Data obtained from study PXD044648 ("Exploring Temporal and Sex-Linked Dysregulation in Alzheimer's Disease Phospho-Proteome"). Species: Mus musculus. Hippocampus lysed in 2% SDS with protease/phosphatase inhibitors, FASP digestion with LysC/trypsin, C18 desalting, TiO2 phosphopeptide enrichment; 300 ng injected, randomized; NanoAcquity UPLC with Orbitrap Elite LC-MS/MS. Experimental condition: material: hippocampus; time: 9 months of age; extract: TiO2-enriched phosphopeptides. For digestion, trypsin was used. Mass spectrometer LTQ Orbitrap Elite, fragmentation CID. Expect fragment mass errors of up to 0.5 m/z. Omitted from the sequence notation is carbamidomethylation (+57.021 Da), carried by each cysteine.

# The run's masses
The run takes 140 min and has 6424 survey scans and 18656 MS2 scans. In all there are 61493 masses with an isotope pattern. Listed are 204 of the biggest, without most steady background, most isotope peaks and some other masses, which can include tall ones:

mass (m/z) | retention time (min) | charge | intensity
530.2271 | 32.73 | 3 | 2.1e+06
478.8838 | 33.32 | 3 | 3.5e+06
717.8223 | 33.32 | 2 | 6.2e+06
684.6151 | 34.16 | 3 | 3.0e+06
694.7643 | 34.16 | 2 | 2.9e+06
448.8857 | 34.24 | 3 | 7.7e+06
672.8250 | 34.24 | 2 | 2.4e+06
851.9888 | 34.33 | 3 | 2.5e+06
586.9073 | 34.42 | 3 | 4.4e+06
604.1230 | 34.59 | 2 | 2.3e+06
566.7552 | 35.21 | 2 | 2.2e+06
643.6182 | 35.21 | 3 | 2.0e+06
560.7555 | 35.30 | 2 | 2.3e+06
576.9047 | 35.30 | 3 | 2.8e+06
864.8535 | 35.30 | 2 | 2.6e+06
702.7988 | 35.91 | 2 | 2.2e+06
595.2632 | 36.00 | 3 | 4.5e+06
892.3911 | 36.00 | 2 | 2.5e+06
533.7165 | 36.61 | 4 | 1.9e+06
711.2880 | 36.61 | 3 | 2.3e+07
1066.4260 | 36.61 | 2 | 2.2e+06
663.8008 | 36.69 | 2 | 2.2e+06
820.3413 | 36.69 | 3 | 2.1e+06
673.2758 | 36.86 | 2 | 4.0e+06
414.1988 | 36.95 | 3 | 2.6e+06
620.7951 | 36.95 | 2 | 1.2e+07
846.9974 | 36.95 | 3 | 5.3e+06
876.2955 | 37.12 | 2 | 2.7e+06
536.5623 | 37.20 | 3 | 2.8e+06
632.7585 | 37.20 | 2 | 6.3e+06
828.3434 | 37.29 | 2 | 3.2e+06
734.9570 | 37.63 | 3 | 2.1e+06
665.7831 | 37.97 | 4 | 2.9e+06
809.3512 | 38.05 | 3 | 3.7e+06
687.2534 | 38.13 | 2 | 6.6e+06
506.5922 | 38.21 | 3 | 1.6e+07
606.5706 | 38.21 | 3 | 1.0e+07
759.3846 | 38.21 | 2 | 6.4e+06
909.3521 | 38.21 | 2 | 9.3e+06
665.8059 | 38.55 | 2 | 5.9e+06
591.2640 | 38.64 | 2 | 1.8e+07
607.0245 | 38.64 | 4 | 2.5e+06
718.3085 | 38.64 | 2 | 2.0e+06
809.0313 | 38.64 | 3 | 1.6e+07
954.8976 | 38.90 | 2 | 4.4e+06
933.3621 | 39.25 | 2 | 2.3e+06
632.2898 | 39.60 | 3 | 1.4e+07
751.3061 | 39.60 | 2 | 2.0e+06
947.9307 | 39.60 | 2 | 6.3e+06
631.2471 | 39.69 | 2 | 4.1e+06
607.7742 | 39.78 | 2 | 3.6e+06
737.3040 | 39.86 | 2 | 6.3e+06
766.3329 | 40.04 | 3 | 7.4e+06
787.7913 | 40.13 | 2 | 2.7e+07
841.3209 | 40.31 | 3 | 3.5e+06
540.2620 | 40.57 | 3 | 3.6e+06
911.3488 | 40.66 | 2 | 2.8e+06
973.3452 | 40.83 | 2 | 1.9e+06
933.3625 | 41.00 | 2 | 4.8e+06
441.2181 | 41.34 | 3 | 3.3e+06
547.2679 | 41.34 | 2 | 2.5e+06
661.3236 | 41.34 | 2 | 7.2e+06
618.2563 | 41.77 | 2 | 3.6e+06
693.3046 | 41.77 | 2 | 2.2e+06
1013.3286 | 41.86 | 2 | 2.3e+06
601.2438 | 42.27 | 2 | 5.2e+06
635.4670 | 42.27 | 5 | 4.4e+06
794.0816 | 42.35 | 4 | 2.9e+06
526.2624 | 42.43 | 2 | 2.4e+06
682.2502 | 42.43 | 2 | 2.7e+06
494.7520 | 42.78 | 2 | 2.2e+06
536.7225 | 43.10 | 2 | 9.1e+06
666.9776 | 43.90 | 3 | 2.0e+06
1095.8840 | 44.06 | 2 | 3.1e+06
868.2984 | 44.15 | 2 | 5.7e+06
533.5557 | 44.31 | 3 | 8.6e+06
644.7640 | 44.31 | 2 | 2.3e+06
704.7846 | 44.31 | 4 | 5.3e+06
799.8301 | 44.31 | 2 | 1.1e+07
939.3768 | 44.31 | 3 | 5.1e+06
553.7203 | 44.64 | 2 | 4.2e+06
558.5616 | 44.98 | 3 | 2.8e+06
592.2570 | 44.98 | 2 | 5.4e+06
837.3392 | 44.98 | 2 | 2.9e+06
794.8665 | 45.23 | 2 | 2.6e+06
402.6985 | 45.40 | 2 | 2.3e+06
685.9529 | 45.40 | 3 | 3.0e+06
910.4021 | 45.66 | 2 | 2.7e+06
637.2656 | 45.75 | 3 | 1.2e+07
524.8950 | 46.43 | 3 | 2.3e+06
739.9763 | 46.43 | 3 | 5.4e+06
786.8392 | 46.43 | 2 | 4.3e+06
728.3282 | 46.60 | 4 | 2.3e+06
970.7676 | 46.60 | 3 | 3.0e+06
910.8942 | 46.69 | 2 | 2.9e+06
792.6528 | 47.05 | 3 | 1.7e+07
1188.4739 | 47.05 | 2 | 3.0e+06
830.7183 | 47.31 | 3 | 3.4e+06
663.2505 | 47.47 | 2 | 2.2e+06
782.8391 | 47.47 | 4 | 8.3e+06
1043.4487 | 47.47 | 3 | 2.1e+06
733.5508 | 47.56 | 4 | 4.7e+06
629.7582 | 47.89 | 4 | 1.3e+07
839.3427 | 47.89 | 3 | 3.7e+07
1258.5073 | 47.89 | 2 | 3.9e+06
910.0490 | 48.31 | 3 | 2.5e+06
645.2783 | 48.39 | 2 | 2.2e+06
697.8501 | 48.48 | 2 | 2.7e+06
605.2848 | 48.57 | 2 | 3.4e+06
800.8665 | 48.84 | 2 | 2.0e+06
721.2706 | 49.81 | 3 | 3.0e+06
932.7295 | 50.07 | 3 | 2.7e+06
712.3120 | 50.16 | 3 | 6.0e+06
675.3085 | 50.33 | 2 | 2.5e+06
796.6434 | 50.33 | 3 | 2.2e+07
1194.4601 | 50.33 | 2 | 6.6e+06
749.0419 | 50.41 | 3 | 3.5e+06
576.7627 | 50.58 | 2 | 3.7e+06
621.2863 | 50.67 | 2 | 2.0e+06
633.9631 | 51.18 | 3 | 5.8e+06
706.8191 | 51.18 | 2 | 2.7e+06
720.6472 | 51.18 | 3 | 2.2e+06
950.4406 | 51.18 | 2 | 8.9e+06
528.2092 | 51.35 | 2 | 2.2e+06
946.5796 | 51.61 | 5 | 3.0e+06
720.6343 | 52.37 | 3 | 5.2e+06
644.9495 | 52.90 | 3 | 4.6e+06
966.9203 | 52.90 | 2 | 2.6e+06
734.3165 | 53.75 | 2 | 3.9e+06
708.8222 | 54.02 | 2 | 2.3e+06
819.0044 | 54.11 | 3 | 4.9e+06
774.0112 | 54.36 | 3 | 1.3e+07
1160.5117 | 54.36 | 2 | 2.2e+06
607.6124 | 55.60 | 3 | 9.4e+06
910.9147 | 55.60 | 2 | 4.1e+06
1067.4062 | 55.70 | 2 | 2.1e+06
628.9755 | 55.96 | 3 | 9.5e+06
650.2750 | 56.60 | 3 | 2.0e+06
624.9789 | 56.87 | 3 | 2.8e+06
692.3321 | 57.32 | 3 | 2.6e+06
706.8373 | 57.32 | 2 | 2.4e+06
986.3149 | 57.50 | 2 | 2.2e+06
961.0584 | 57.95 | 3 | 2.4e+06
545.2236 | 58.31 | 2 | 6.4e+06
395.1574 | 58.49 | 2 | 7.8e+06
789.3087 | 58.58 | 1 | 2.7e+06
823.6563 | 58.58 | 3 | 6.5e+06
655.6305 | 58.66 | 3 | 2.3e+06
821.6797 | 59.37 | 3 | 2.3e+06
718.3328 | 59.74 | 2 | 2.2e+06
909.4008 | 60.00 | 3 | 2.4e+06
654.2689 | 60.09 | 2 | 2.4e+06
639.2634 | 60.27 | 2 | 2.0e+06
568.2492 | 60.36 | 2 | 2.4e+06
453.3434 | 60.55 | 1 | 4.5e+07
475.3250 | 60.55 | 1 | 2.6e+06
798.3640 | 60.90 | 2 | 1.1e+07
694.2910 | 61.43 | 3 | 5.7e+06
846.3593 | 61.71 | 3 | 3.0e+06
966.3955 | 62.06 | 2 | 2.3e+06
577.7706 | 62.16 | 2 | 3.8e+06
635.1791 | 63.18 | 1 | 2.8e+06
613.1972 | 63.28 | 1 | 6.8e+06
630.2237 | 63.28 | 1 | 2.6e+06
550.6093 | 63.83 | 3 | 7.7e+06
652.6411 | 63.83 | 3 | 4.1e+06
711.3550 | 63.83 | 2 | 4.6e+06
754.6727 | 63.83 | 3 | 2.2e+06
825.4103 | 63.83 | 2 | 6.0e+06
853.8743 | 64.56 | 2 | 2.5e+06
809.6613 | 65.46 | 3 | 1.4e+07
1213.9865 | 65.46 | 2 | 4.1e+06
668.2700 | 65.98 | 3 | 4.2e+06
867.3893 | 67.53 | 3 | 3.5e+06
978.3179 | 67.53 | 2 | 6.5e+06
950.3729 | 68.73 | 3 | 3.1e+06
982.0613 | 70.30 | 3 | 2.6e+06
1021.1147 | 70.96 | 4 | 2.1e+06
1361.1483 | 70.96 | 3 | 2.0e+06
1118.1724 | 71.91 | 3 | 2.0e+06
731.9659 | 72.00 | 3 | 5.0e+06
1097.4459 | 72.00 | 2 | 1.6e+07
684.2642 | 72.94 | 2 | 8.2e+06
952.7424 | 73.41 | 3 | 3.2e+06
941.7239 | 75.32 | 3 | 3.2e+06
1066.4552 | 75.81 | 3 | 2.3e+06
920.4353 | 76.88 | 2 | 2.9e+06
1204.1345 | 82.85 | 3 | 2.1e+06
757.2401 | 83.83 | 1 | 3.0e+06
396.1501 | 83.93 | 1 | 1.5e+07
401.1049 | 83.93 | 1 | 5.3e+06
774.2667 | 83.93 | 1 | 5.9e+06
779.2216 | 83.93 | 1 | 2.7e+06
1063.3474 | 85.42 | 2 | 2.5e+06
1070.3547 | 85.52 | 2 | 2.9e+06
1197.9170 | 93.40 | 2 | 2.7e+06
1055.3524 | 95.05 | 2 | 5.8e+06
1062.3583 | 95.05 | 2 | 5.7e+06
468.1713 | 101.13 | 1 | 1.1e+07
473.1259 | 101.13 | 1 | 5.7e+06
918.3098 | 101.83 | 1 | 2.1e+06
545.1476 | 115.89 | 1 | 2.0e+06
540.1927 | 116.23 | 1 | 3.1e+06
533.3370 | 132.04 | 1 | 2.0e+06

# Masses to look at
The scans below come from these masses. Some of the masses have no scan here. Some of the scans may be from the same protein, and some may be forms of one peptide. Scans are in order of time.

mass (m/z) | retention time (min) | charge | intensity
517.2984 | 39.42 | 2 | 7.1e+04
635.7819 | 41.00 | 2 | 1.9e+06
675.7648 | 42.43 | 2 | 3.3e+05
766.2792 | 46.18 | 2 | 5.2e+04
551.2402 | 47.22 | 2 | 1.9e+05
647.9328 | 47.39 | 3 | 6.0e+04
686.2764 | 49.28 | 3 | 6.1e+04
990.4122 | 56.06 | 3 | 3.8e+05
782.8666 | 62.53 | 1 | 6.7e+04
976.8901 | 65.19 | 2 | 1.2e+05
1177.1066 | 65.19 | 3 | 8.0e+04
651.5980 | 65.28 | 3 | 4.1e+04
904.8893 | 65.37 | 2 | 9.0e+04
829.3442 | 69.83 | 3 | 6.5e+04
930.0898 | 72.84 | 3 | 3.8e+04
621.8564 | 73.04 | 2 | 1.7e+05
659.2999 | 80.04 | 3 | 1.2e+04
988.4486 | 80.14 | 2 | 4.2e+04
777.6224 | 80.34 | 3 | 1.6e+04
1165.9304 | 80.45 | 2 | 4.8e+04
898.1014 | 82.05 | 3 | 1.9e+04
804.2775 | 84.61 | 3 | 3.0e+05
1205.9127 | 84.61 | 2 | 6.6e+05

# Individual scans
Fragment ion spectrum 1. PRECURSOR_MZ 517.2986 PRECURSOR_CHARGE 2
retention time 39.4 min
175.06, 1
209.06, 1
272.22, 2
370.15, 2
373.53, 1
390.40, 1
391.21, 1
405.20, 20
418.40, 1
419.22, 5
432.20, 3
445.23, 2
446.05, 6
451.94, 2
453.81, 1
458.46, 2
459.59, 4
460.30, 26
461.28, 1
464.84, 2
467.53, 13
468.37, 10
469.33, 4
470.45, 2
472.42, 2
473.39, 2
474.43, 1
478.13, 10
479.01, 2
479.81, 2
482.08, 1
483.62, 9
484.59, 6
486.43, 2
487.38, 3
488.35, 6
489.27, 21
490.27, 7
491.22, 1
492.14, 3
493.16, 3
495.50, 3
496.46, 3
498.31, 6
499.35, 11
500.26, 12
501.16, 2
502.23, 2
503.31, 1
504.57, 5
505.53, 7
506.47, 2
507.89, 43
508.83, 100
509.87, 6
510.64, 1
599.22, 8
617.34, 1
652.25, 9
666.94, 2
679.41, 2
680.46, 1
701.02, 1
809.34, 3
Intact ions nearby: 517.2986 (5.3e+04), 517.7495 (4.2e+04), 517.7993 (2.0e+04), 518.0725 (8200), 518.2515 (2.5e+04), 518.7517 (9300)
Identified fragments: 272.22: y2 +PR, 489.27: y9++, 507.89: parent-H2O++
Peptide: GRGSPLPPPR
Probability: 40%

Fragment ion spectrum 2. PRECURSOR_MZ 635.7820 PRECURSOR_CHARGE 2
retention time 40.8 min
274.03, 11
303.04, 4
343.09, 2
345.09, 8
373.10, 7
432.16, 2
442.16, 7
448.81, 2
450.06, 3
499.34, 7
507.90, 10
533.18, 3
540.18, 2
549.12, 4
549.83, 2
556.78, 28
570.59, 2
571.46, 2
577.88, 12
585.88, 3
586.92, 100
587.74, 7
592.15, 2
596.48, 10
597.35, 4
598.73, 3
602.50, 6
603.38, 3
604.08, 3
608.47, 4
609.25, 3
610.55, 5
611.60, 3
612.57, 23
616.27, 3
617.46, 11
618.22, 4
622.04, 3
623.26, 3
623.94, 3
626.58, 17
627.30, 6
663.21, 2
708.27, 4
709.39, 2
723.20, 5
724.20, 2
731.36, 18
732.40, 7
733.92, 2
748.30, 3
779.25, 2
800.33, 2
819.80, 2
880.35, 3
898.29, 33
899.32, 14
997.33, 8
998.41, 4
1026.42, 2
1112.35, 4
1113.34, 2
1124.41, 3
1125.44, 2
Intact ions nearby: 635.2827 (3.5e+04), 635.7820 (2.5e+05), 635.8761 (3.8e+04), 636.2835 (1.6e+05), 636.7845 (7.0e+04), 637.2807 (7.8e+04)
Identified fragments: 303.04: y3 +GVK, 432.16: y4 +E, 533.18: y5 +T, 731.36: y7 +PT, 898.29: y8 +S[Phospho], 997.33: y9 +V, 1112.35: y10 +D, 556.78: y10++, 274.03: b3 +SAD, 373.10: b4 +V, 540.18: b5 +S[Phospho], 1124.41: b11, 616.27: y6-H2O, 800.33: y8-H3PO4, 880.35: y8-H2O, 507.90: y10-H3PO4++, 442.16: b5-H3PO4, 1026.42: b11-H3PO4, 345.09: a4, 586.92: parent-H3PO4++, 626.58: parent-H2O++, 732.40: y7 isotope, 899.32: y8 isotope, 998.41: y9 isotope, 1113.34: y10 isotope, 1125.44: b11 isotope
Peptide: SADVS[Phospho]PTTEGVK
Probability: 99%

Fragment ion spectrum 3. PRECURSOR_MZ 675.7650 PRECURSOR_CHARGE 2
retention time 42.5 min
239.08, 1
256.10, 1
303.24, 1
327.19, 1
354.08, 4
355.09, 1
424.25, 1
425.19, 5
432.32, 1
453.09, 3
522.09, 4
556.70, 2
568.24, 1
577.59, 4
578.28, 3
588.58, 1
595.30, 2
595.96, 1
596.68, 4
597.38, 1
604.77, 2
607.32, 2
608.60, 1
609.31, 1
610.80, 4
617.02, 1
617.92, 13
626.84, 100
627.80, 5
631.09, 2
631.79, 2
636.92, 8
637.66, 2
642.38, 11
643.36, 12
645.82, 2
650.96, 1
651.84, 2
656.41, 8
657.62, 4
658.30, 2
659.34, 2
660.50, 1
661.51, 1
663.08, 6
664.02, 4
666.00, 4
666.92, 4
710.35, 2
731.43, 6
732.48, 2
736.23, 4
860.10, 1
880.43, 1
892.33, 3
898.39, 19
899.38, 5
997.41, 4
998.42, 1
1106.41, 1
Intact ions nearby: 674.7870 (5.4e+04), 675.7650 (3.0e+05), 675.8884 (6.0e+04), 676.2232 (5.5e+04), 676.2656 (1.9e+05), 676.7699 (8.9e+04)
Against scan 2, this peptide measures about 79.97 Da heavier. Recurring here: scan 2's y7, y8 and y9. Shifted by that mass: scan 2's b3 to 354.08, b4 to 453.09.
Identified fragments: 731.43: y7, 898.39: y8 +S[Phospho], 997.41: y9 +V, 354.08: b3 +S[Phospho]AD, 453.09: b4 +V, 256.10: b3-H3PO4, 522.09: b5-H3PO4, 1106.41: b11-H3PO4, 425.19: a4, 626.84: parent-H3PO4++, 732.48: y7 isotope, 998.42: y9 isotope
Peptide: S[Phospho]ADVS[Phospho]PTTEGVK
Probability: 98%

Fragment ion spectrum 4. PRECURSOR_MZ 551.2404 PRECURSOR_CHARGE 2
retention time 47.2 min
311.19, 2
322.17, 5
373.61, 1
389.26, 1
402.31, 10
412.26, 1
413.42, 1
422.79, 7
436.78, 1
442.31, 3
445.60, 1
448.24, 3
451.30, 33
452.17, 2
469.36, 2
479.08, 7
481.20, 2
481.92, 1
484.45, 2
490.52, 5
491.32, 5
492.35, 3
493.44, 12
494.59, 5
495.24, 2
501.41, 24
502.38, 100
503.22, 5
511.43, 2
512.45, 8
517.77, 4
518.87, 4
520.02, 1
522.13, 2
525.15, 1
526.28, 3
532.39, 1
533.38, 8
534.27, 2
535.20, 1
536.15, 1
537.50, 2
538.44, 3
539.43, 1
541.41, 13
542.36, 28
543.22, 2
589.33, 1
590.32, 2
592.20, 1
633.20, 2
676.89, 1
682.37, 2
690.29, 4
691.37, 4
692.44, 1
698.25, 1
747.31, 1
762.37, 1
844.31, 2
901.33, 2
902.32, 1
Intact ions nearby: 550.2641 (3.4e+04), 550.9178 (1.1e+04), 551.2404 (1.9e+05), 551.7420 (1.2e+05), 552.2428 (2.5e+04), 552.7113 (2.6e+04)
Identified fragments: 322.17: y2 +FR, 633.20: y5 +SGS[Phospho], 690.29: y6 +G, 844.31: y8 +PG, 422.79: y8++, 901.33: y9 +G, 448.24: y4-H3PO4, 402.31: y9-H3PO4++, 682.37: b9-H3PO4, 451.30: y9++ or b6-H2O, 502.38: parent-H3PO4++, 542.36: parent-H2O++, 902.32: y9 isotope
Peptide: LSGPGGSGS[Phospho]FR
Probability: 60%
Competing matches: LSGPGGS[Phospho]GSFR, probability 40%

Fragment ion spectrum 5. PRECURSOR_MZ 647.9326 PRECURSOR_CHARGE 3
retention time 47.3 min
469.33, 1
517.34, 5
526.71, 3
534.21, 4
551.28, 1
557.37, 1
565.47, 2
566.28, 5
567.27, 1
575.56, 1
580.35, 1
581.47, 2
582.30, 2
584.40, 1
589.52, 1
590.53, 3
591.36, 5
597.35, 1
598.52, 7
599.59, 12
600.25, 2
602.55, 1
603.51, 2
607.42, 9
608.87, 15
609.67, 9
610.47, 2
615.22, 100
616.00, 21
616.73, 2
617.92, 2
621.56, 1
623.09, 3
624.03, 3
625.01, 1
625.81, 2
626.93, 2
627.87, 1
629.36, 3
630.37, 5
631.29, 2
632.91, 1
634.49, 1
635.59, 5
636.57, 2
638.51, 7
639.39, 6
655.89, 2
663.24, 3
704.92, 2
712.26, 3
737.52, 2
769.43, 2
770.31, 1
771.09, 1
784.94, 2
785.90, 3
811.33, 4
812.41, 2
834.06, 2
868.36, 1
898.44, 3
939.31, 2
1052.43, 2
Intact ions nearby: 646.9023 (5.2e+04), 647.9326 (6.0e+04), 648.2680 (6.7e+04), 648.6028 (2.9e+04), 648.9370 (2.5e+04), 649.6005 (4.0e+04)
Identified fragments: 534.21: y4, 663.24: y5 +E, 566.28: y9++, 712.26: b6, 811.33: b7 +V, 834.06: b14++, 1052.43: b10-H3PO4, 526.71: b10-H3PO4++, 591.36: b11-H3PO4++, 615.22: parent-H3PO4+++, 812.41: b7 isotope
Peptide: KPEIEDVGS[Phospho]DEEEEEK
Probability: 99%

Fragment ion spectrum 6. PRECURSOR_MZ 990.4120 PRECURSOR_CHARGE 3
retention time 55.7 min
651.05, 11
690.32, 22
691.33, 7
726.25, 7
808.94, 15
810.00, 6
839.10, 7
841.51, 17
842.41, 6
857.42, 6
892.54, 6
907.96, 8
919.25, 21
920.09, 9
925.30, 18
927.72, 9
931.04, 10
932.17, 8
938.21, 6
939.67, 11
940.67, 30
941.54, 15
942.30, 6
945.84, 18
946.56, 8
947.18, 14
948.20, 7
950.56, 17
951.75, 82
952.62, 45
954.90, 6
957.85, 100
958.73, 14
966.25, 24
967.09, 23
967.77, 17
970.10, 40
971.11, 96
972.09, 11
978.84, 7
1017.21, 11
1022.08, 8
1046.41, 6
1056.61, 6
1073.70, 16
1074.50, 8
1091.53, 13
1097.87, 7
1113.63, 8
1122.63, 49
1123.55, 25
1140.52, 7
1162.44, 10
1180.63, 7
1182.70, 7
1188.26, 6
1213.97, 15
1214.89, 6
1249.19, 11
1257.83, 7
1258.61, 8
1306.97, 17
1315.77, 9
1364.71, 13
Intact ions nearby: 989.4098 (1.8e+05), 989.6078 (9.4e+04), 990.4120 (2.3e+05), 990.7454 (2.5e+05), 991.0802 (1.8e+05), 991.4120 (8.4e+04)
Identified fragments: 690.32: y6, 857.42: y7 +S[Phospho], 970.10: y8 +L, 966.25: y17++, 1122.63: y20++ +PDT, 1306.97: y23++ +S[Phospho]SD, 1364.71: y24++ +D, 726.25: b6, 938.21: b8 +PD, 1113.63: y20-H2O++, 1315.77: y24-H3PO4++, 951.75: b18-H3PO4++, 1091.53: b20-H3PO4++, 1073.70: y20-H3PO4++ or y19++, 957.85: parent-H3PO4+++, 691.33: y6 isotope
Peptide: LQDS[Phospho]SDPDTGSEEEVSSRLS[Phospho]PPHSPR
Probability: 45%
Competing matches: LQDSS[Phospho]DPDTGSEEEVSSRLS[Phospho]PPHSPR, probability 35%

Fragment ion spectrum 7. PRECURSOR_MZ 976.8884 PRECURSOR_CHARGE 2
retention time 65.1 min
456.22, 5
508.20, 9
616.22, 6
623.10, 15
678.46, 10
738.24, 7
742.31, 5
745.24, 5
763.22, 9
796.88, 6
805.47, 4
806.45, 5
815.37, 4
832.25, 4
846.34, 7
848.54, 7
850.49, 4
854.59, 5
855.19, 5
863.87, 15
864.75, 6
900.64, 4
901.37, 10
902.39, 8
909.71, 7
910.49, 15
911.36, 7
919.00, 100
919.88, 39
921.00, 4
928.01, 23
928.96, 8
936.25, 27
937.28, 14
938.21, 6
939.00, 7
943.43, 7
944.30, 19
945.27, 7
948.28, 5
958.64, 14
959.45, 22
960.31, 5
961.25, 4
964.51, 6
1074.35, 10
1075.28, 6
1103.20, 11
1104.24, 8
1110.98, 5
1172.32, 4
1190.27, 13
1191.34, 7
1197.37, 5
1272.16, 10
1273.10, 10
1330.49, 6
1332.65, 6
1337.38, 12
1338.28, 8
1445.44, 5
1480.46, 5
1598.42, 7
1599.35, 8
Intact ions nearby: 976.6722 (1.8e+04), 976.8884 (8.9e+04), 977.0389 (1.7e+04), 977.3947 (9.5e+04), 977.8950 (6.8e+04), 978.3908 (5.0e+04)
Identified fragments: 508.20: y4, 623.10: y5 +D, 738.24: y6 +D, 936.25: y8 +PT, 1103.20: y9 +S[Phospho], 1190.27: y10 +S, 1337.38: y11 +F, 1598.42: y13 +TC, 863.87: y14++ +Q, 456.22: b4, 616.22: b5 +C, 763.22: b6 +F, 1330.49: b11, 1445.44: b12 +D, 1172.32: y10-H2O, 745.24: b6-H2O, 832.25: b7-H2O, 1197.37: b10-H2O, 928.01: parent-H3PO4++, 937.28: y8 isotope, 1104.24: y9 isotope, 1191.34: y10 isotope, 1338.28: y11 isotope, 1599.35: y13 isotope
Peptide: LLQTCFSS[Phospho]PTDDSMDR
Probability: 95%

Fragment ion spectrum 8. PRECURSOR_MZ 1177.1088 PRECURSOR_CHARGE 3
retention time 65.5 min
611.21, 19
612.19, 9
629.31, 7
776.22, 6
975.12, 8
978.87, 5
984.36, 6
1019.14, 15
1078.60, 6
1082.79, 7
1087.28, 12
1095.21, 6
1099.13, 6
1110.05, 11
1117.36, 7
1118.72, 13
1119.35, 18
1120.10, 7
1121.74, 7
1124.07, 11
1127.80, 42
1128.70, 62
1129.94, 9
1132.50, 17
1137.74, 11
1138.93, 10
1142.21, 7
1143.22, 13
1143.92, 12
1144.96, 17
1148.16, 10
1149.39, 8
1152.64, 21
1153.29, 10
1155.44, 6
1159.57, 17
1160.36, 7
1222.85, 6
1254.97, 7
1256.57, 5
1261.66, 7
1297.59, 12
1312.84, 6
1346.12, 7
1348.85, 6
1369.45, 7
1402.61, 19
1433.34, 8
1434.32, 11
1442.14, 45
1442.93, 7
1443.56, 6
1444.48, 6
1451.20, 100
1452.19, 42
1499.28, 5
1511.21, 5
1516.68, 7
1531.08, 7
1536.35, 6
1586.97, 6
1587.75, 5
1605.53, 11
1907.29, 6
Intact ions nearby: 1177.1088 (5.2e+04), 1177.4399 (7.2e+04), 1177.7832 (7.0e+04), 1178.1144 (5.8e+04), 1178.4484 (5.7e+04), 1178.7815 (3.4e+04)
Identified fragments: 776.22: y6, 1019.14: y8 +NE, 1148.16: y9 +E, 1605.53: y13, 1402.61: y23++, 1451.20: y24++ +P, 629.31: b8, 1312.84: b25++, 1434.32: b27++ +EN, 611.21: b8-H2O, 1117.36: b12-H2O, 1142.21: b23-H3PO4++, 1531.08: b29-H3PO4++, 612.19: b8-H2O isotope
Peptide: GASAATGIPLES[Phospho]DEDSNDNDNDLENENCMHTN
Probability: 60%
Competing matches: GASAATGIPLESDEDS[Phospho]NDNDNDLENENCMHTN, probability 30%

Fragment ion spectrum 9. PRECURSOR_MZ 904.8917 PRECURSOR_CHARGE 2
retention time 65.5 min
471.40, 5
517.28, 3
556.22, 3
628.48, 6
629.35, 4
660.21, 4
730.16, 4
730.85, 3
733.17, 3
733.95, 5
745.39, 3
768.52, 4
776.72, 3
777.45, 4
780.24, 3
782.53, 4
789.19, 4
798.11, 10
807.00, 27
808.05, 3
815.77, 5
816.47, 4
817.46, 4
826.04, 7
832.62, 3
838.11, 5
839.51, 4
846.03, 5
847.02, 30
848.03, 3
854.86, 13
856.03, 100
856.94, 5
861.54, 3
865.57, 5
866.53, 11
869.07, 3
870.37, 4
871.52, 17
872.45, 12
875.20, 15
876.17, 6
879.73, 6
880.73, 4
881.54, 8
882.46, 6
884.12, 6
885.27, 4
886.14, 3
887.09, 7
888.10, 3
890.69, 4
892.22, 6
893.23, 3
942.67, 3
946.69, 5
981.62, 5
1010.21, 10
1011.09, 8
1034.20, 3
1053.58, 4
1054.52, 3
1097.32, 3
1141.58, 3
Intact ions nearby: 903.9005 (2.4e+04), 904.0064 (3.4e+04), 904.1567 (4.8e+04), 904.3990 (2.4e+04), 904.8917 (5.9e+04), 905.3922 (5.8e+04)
Identified fragments: 517.28: y4, 856.03: parent-H3PO4++
Peptide: ADS[Phospho]DQDSKMSFKEIK
Probability: 40%
Competing matches: ADSDQDS[Phospho]KMSFKEIK, probability 40%; ADSDQDSKMS[Phospho]FKEIK, probability 5%

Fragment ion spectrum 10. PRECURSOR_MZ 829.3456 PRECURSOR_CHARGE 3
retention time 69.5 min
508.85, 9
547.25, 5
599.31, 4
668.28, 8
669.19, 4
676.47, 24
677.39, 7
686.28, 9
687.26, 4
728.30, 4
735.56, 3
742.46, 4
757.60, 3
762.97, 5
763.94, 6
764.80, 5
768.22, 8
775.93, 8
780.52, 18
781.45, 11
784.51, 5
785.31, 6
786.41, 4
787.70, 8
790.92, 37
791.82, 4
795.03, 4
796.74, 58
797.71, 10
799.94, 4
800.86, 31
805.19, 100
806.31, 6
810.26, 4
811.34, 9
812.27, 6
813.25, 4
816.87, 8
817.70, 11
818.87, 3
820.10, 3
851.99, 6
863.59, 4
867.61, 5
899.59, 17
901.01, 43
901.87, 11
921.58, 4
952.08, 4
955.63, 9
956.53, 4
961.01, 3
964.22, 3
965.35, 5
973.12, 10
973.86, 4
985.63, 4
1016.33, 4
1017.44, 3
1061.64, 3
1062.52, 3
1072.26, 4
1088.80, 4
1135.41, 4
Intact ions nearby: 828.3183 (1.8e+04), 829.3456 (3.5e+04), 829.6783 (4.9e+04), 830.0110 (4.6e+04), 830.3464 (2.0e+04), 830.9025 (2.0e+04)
Identified fragments: 547.25: y5, 508.85: y9++, 676.47: y12++ +PGT[Phospho], 901.01: y16++, 973.12: y18++ +GS, 686.28: b7, 1135.41: b11, 668.28: b7-H2O, 796.74: parent-H3PO4+++, 669.19: b7-H2O isotope, 687.26: b7 isotope
Peptide: EDSPLGSPGS[Phospho]QPGT[Phospho]PDEQPVFGK
Probability: 80%
Competing matches: EDSPLGS[Phospho]PGSQPGT[Phospho]PDEQPVFGK, probability 5%

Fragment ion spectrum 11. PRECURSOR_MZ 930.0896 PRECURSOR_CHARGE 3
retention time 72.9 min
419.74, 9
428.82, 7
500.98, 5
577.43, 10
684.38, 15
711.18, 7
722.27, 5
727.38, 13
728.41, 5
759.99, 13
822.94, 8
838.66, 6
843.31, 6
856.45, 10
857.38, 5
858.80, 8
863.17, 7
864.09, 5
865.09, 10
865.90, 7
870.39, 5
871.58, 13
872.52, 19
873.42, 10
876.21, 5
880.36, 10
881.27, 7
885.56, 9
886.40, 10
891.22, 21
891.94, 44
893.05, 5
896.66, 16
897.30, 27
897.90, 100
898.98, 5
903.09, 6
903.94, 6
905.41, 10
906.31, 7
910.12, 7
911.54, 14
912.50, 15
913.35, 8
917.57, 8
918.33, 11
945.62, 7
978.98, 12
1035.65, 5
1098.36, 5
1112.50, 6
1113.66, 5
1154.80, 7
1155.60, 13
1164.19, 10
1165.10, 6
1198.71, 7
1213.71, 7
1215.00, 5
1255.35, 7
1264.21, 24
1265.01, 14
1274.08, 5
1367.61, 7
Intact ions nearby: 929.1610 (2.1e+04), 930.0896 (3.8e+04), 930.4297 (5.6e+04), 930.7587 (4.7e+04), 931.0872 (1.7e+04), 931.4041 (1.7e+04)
Identified fragments: 727.38: y6, 856.45: y7 +E, 428.82: y7++, 577.43: y10++ +PTV, 759.99: y13++ +PTS[Phospho], 978.98: y17++, 1035.65: y18++ +L, 1164.19: y20++ +EQ, 1213.71: y21++ +V, 1264.21: y22++ +T, 891.94: y23+++ +M[Oxidation], 945.62: b8, 1367.61: b12, 684.38: b12++, 822.94: y15-H3PO4++, 918.33: b17-H3PO4++, 897.90: parent-H3PO4+++, 728.41: y6 isotope, 857.38: y7 isotope
Peptide: NM[Oxidation]TVEQLLTGS[Phospho]PTS[Phospho]PTVEPEKPTR
Probability: 85%
Competing matches: NM[Oxidation]TVEQLLTGS[Phospho]PT[Phospho]SPTVEPEKPTR, probability 10%

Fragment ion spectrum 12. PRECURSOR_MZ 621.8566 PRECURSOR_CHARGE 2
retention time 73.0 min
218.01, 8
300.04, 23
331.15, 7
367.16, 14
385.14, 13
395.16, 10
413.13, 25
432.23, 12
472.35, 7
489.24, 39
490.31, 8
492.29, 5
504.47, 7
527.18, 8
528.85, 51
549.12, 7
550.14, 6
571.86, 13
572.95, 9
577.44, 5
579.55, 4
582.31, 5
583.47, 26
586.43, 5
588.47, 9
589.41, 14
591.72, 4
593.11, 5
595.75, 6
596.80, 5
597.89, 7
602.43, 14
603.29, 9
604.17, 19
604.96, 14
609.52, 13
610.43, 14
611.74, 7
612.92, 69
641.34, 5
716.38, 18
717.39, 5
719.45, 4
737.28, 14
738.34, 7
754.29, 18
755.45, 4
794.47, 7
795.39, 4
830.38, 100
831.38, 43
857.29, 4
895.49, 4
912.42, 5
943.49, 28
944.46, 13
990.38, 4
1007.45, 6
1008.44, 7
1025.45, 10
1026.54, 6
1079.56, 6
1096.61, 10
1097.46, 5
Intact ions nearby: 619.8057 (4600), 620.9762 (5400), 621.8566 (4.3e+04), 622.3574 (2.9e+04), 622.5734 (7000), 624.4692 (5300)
Identified fragments: 218.01: y2 +AK, 331.15: y3 +I, 432.23: y4 +T, 489.24: y5 +G, 602.43: y6 +L, 716.38: y7 +N, 830.38: y8 +N, 943.49: y9 +I, 528.85: y10++ +L, 586.43: y11++ +D, 300.04: b3 +ADL, 413.13: b4 +I, 527.18: b5 +N, 641.34: b6 +N, 754.29: b7 +L, 912.42: b9 +GT, 1025.45: b10 +I, 1096.61: b11 +A, 395.16: b4-H2O, 737.28: b7-NH3, 794.47: b8-NH3, 895.49: b9-NH3, 1007.45: b10-H2O, 1008.44: b10-NH3, 1079.56: b11-NH3, 385.14: a4, 612.92: parent-H2O++, 490.31: y5 isotope, 717.39: y7 isotope, 738.34: b7-NH3 isotope, 755.45: b7 isotope, 795.39: b8-NH3 isotope, 831.38: y8 isotope, 944.46: y9 isotope, 1026.54: b10 isotope, 1097.46: b11 isotope
Peptide: ADLINNLGTIAK
Probability: 99%

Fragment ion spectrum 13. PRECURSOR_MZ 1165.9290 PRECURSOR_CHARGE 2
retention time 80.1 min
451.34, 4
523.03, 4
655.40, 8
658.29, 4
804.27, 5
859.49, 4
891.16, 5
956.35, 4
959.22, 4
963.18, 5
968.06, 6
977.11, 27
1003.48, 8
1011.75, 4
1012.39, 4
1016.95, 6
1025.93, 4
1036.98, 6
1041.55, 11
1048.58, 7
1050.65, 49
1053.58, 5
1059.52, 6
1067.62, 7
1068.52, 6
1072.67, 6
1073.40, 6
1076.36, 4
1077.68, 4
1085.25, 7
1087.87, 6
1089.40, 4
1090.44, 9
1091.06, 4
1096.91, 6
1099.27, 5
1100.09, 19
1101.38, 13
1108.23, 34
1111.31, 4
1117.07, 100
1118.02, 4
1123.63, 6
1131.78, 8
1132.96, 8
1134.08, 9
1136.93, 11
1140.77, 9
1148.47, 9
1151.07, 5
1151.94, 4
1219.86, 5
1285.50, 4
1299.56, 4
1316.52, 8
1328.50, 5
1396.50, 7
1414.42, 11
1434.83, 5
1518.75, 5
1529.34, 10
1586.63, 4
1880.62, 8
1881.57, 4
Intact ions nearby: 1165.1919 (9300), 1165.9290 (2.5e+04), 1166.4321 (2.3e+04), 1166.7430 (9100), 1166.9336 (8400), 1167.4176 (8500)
Identified fragments: 451.34: y4, 655.40: y6 +GF, 1328.50: y11, 1586.63: y13 +EE, 658.29: b6, 1003.48: b9 +SEE, 1285.50: b11 +S[Phospho]D, 1414.42: b12 +E, 1529.34: b13 +D, 1880.62: b16 +M[Oxidation]GF, 1072.67: b10-H3PO4, 1316.52: b12-H3PO4, 1396.50: b12-H2O, 977.11: b18-H3PO4++, 1050.65: b19-H3PO4++, 1090.44: b19-H2O++, 1117.07: parent-H3PO4++, 1881.57: b16 isotope
Peptide: AEAKEESEES[Phospho]DEDM[Oxidation]GFGLFD
Probability: 95%

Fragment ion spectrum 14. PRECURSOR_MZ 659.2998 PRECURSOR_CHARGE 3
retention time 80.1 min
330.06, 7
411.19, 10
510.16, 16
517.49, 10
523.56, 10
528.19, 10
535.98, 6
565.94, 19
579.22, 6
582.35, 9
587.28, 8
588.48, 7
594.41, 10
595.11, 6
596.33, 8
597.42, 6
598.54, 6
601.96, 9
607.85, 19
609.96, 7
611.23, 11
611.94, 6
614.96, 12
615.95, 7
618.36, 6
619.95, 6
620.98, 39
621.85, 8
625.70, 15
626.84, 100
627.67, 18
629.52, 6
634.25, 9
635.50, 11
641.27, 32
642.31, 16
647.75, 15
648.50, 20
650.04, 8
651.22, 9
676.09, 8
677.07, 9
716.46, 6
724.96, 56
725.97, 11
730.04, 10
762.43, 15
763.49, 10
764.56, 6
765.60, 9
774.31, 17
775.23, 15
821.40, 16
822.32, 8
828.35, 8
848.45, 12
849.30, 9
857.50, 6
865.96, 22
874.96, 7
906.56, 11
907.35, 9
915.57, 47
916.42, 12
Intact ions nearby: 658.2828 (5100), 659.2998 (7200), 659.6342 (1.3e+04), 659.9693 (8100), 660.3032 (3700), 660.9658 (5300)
Identified fragments: 517.49: y5, 648.50: y6 +M, 762.43: y7 +N, 641.27: y12++, 528.19: b5, 607.85: b11++, 915.57: b17++, 676.09: y13-H3PO4++, 411.19: b4-H2O, 510.16: b5-H2O, 523.56: b10-H3PO4++, 906.56: b17-H2O++, 724.96: y13++ or b14-H3PO4++, 626.84: parent-H3PO4+++, 763.49: y7 isotope
Peptide: EVAEVS[Phospho]PLS[Phospho]AANMSIAVK
Probability: 90%

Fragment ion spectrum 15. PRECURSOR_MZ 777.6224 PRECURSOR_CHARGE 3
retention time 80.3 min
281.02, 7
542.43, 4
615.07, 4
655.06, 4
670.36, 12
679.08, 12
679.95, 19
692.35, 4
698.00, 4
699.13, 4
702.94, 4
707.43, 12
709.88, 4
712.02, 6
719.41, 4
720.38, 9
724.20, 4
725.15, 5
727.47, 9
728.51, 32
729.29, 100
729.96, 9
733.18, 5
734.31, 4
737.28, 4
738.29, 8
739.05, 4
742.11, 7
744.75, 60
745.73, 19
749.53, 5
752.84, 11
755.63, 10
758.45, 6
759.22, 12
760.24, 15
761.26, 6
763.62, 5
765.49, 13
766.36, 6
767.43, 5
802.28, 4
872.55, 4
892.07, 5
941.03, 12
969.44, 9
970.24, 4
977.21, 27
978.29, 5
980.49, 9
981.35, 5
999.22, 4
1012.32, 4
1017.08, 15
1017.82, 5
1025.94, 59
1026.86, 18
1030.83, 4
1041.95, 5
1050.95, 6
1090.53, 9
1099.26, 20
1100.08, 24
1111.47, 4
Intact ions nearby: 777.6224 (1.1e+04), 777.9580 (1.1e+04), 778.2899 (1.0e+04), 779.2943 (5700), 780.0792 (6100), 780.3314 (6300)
Identified fragments: 281.02: y2 +FD, 802.28: y7, 765.49: b13++, 941.03: b16++ +M[Oxidation]GF, 969.44: b17++ +G, 1025.94: b18++ +L, 1099.26: b19++ +F, 727.47: b7-H2O, 892.07: b16-H3PO4++, 977.21: b18-H3PO4++, 1090.53: b19-H2O++, 1017.08: y18-H3PO4++ or b18-H2O++, 744.75: parent-H3PO4+++
Peptide: AEAKEESEES[Phospho]DEDM[Oxidation]GFGLFD
Probability: 45%
Competing matches: AEAKEES[Phospho]EESDEDM[Oxidation]GFGLFD, probability 45%

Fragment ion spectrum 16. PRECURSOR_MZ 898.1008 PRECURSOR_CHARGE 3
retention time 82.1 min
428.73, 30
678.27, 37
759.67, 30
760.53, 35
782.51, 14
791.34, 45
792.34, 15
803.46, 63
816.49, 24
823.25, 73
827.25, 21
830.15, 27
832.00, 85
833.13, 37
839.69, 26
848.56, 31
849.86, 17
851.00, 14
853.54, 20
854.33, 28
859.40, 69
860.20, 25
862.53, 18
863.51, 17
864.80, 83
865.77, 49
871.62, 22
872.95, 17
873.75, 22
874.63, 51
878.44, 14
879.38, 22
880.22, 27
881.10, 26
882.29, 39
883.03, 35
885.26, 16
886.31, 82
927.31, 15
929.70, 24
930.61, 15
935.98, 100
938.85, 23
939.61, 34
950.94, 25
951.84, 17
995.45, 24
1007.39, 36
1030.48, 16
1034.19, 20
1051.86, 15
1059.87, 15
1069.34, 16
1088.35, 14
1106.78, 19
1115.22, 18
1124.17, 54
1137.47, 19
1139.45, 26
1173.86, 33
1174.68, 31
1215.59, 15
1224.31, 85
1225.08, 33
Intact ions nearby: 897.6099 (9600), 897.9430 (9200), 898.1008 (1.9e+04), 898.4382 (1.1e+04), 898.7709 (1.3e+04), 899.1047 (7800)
Identified fragments: 428.73: y7++, 759.67: y13++, 803.46: y14++ +S, 832.00: y15++ +G, 882.29: y16++ +T, 938.85: y17++ +L, 995.45: y18++ +L, 1059.87: y19++ +Q, 1124.17: y20++ +E, 1173.86: y21++ +V, 1224.31: y22++ +T, 1030.48: b9, 816.49: b7 or y22+++
Peptide: NMTVEQLLTGSPTS[Phospho]PTVEPEKPTR
Probability: 60%
Competing matches: NMTVEQLLTGS[Phospho]PTSPTVEPEKPTR, probability 10%; NMTVEQLLTGSPTSPT[Phospho]VEPEKPTR, probability 10%; NMTVEQLLTGSPT[Phospho]SPTVEPEKPTR, probability 5%

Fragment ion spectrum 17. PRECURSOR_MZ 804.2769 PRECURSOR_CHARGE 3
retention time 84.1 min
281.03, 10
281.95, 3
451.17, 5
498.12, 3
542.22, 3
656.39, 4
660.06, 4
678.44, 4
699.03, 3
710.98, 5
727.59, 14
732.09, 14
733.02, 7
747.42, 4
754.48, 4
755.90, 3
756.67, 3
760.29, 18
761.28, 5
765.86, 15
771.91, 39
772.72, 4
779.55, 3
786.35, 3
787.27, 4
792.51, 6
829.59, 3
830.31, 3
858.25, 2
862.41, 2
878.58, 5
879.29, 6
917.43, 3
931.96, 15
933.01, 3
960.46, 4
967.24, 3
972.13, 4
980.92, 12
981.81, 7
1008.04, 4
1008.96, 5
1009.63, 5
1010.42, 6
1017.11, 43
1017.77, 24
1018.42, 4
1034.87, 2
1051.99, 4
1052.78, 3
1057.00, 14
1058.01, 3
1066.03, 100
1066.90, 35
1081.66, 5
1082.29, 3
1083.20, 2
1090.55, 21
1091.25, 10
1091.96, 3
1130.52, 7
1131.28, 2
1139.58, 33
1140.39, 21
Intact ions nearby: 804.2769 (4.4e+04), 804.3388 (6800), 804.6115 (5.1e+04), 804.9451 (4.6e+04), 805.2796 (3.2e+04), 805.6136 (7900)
Identified fragments: 281.03: y2 +FD, 451.17: y4 +GL, 917.43: y8, 980.92: b16++, 1066.03: b18++ +GL, 1139.58: b19++ +F, 699.03: b12-H3PO4++, 858.25: b15-H3PO4++, 931.96: b16-H3PO4++, 960.46: b17-H3PO4++, 1017.11: b18-H3PO4++, 1090.55: b19-H3PO4++, 1057.00: y18-H3PO4++ or b18-H2O++, 771.91: parent-H3PO4+++
Peptide: AEAKEES[Phospho]EES[Phospho]DEDM[Oxidation]GFGLFD
Probability: 99%

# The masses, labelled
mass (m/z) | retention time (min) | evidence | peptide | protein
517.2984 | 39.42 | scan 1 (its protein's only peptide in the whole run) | GRGSPLPPPR (only a guess) | Htr3a, if the peptide is right (rests on one peptide)
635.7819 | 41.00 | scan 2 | SADVS[Phospho]PTTEGVK | Trim2
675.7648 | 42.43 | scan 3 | S[Phospho]ADVS[Phospho]PTTEGVK | Trim2
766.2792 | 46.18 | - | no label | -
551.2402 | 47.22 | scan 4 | LSGPGGSGS[Phospho]FR (site uncertain) | Ina
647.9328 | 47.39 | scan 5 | KPEIEDVGS[Phospho]DEEEEEK | Hsp90aa1
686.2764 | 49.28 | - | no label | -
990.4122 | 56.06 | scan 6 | LQDS[Phospho]SDPDTGSEEEVSSRLS[Phospho]PPHSPR (only a guess) | Arhgef2, if the peptide is right
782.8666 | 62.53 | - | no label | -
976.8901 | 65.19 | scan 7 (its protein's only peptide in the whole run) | LLQTCFSS[Phospho]PTDDSMDR | Hspbp1 (rests on one peptide)
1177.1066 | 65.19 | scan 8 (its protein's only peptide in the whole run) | GASAATGIPLES[Phospho]DEDSNDNDNDLENENCMHTN (site uncertain) | Usp15 (rests on one peptide)
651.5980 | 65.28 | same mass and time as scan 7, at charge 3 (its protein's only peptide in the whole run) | LLQTCFSS[Phospho]PTDDSMDR | Hspbp1 (rests on one peptide)
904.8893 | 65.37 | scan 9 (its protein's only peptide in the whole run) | ADS[Phospho]DQDSKMSFKEIK (site uncertain) | Plcd3 (rests on one peptide)
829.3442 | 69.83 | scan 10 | EDSPLGSPGS[Phospho]QPGT[Phospho]PDEQPVFGK (site uncertain) | Ermn
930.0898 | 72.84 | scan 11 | NM[Oxidation]TVEQLLTGS[Phospho]PTS[Phospho]PTVEPEKPTR (site uncertain) | Ube2o
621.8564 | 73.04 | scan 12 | ADLINNLGTIAK | Hsp90aa1 (or a close relative)
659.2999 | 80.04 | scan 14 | EVAEVS[Phospho]PLS[Phospho]AANMSIAVK | Cacna1a
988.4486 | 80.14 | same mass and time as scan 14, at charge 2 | EVAEVS[Phospho]PLS[Phospho]AANMSIAVK | Cacna1a
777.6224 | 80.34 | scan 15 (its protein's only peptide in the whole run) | AEAKEESEES[Phospho]DEDM[Oxidation]GFGLFD (site uncertain) | Rplp0 (rests on one peptide)
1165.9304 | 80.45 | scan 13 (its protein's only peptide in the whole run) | AEAKEESEES[Phospho]DEDM[Oxidation]GFGLFD | Rplp0 (rests on one peptide)
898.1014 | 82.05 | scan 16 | NMTVEQLLTGSPTS[Phospho]PTVEPEKPTR (site uncertain) | Ube2o
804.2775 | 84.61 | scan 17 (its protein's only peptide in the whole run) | AEAKEES[Phospho]EES[Phospho]DEDM[Oxidation]GFGLFD | Rplp0 (rests on one peptide)
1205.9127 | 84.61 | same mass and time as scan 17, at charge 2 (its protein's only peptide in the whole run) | AEAKEES[Phospho]EES[Phospho]DEDM[Oxidation]GFGLFD | Rplp0 (rests on one peptide)

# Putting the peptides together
- Scans 5 and 12: 2 peptides of Heat shock protein HSP 90-alpha (Hsp90aa1, P07901). These scans cover residues 101-112 and 255-270 of its 733 residues. 1 of the peptides could also come from a close relative.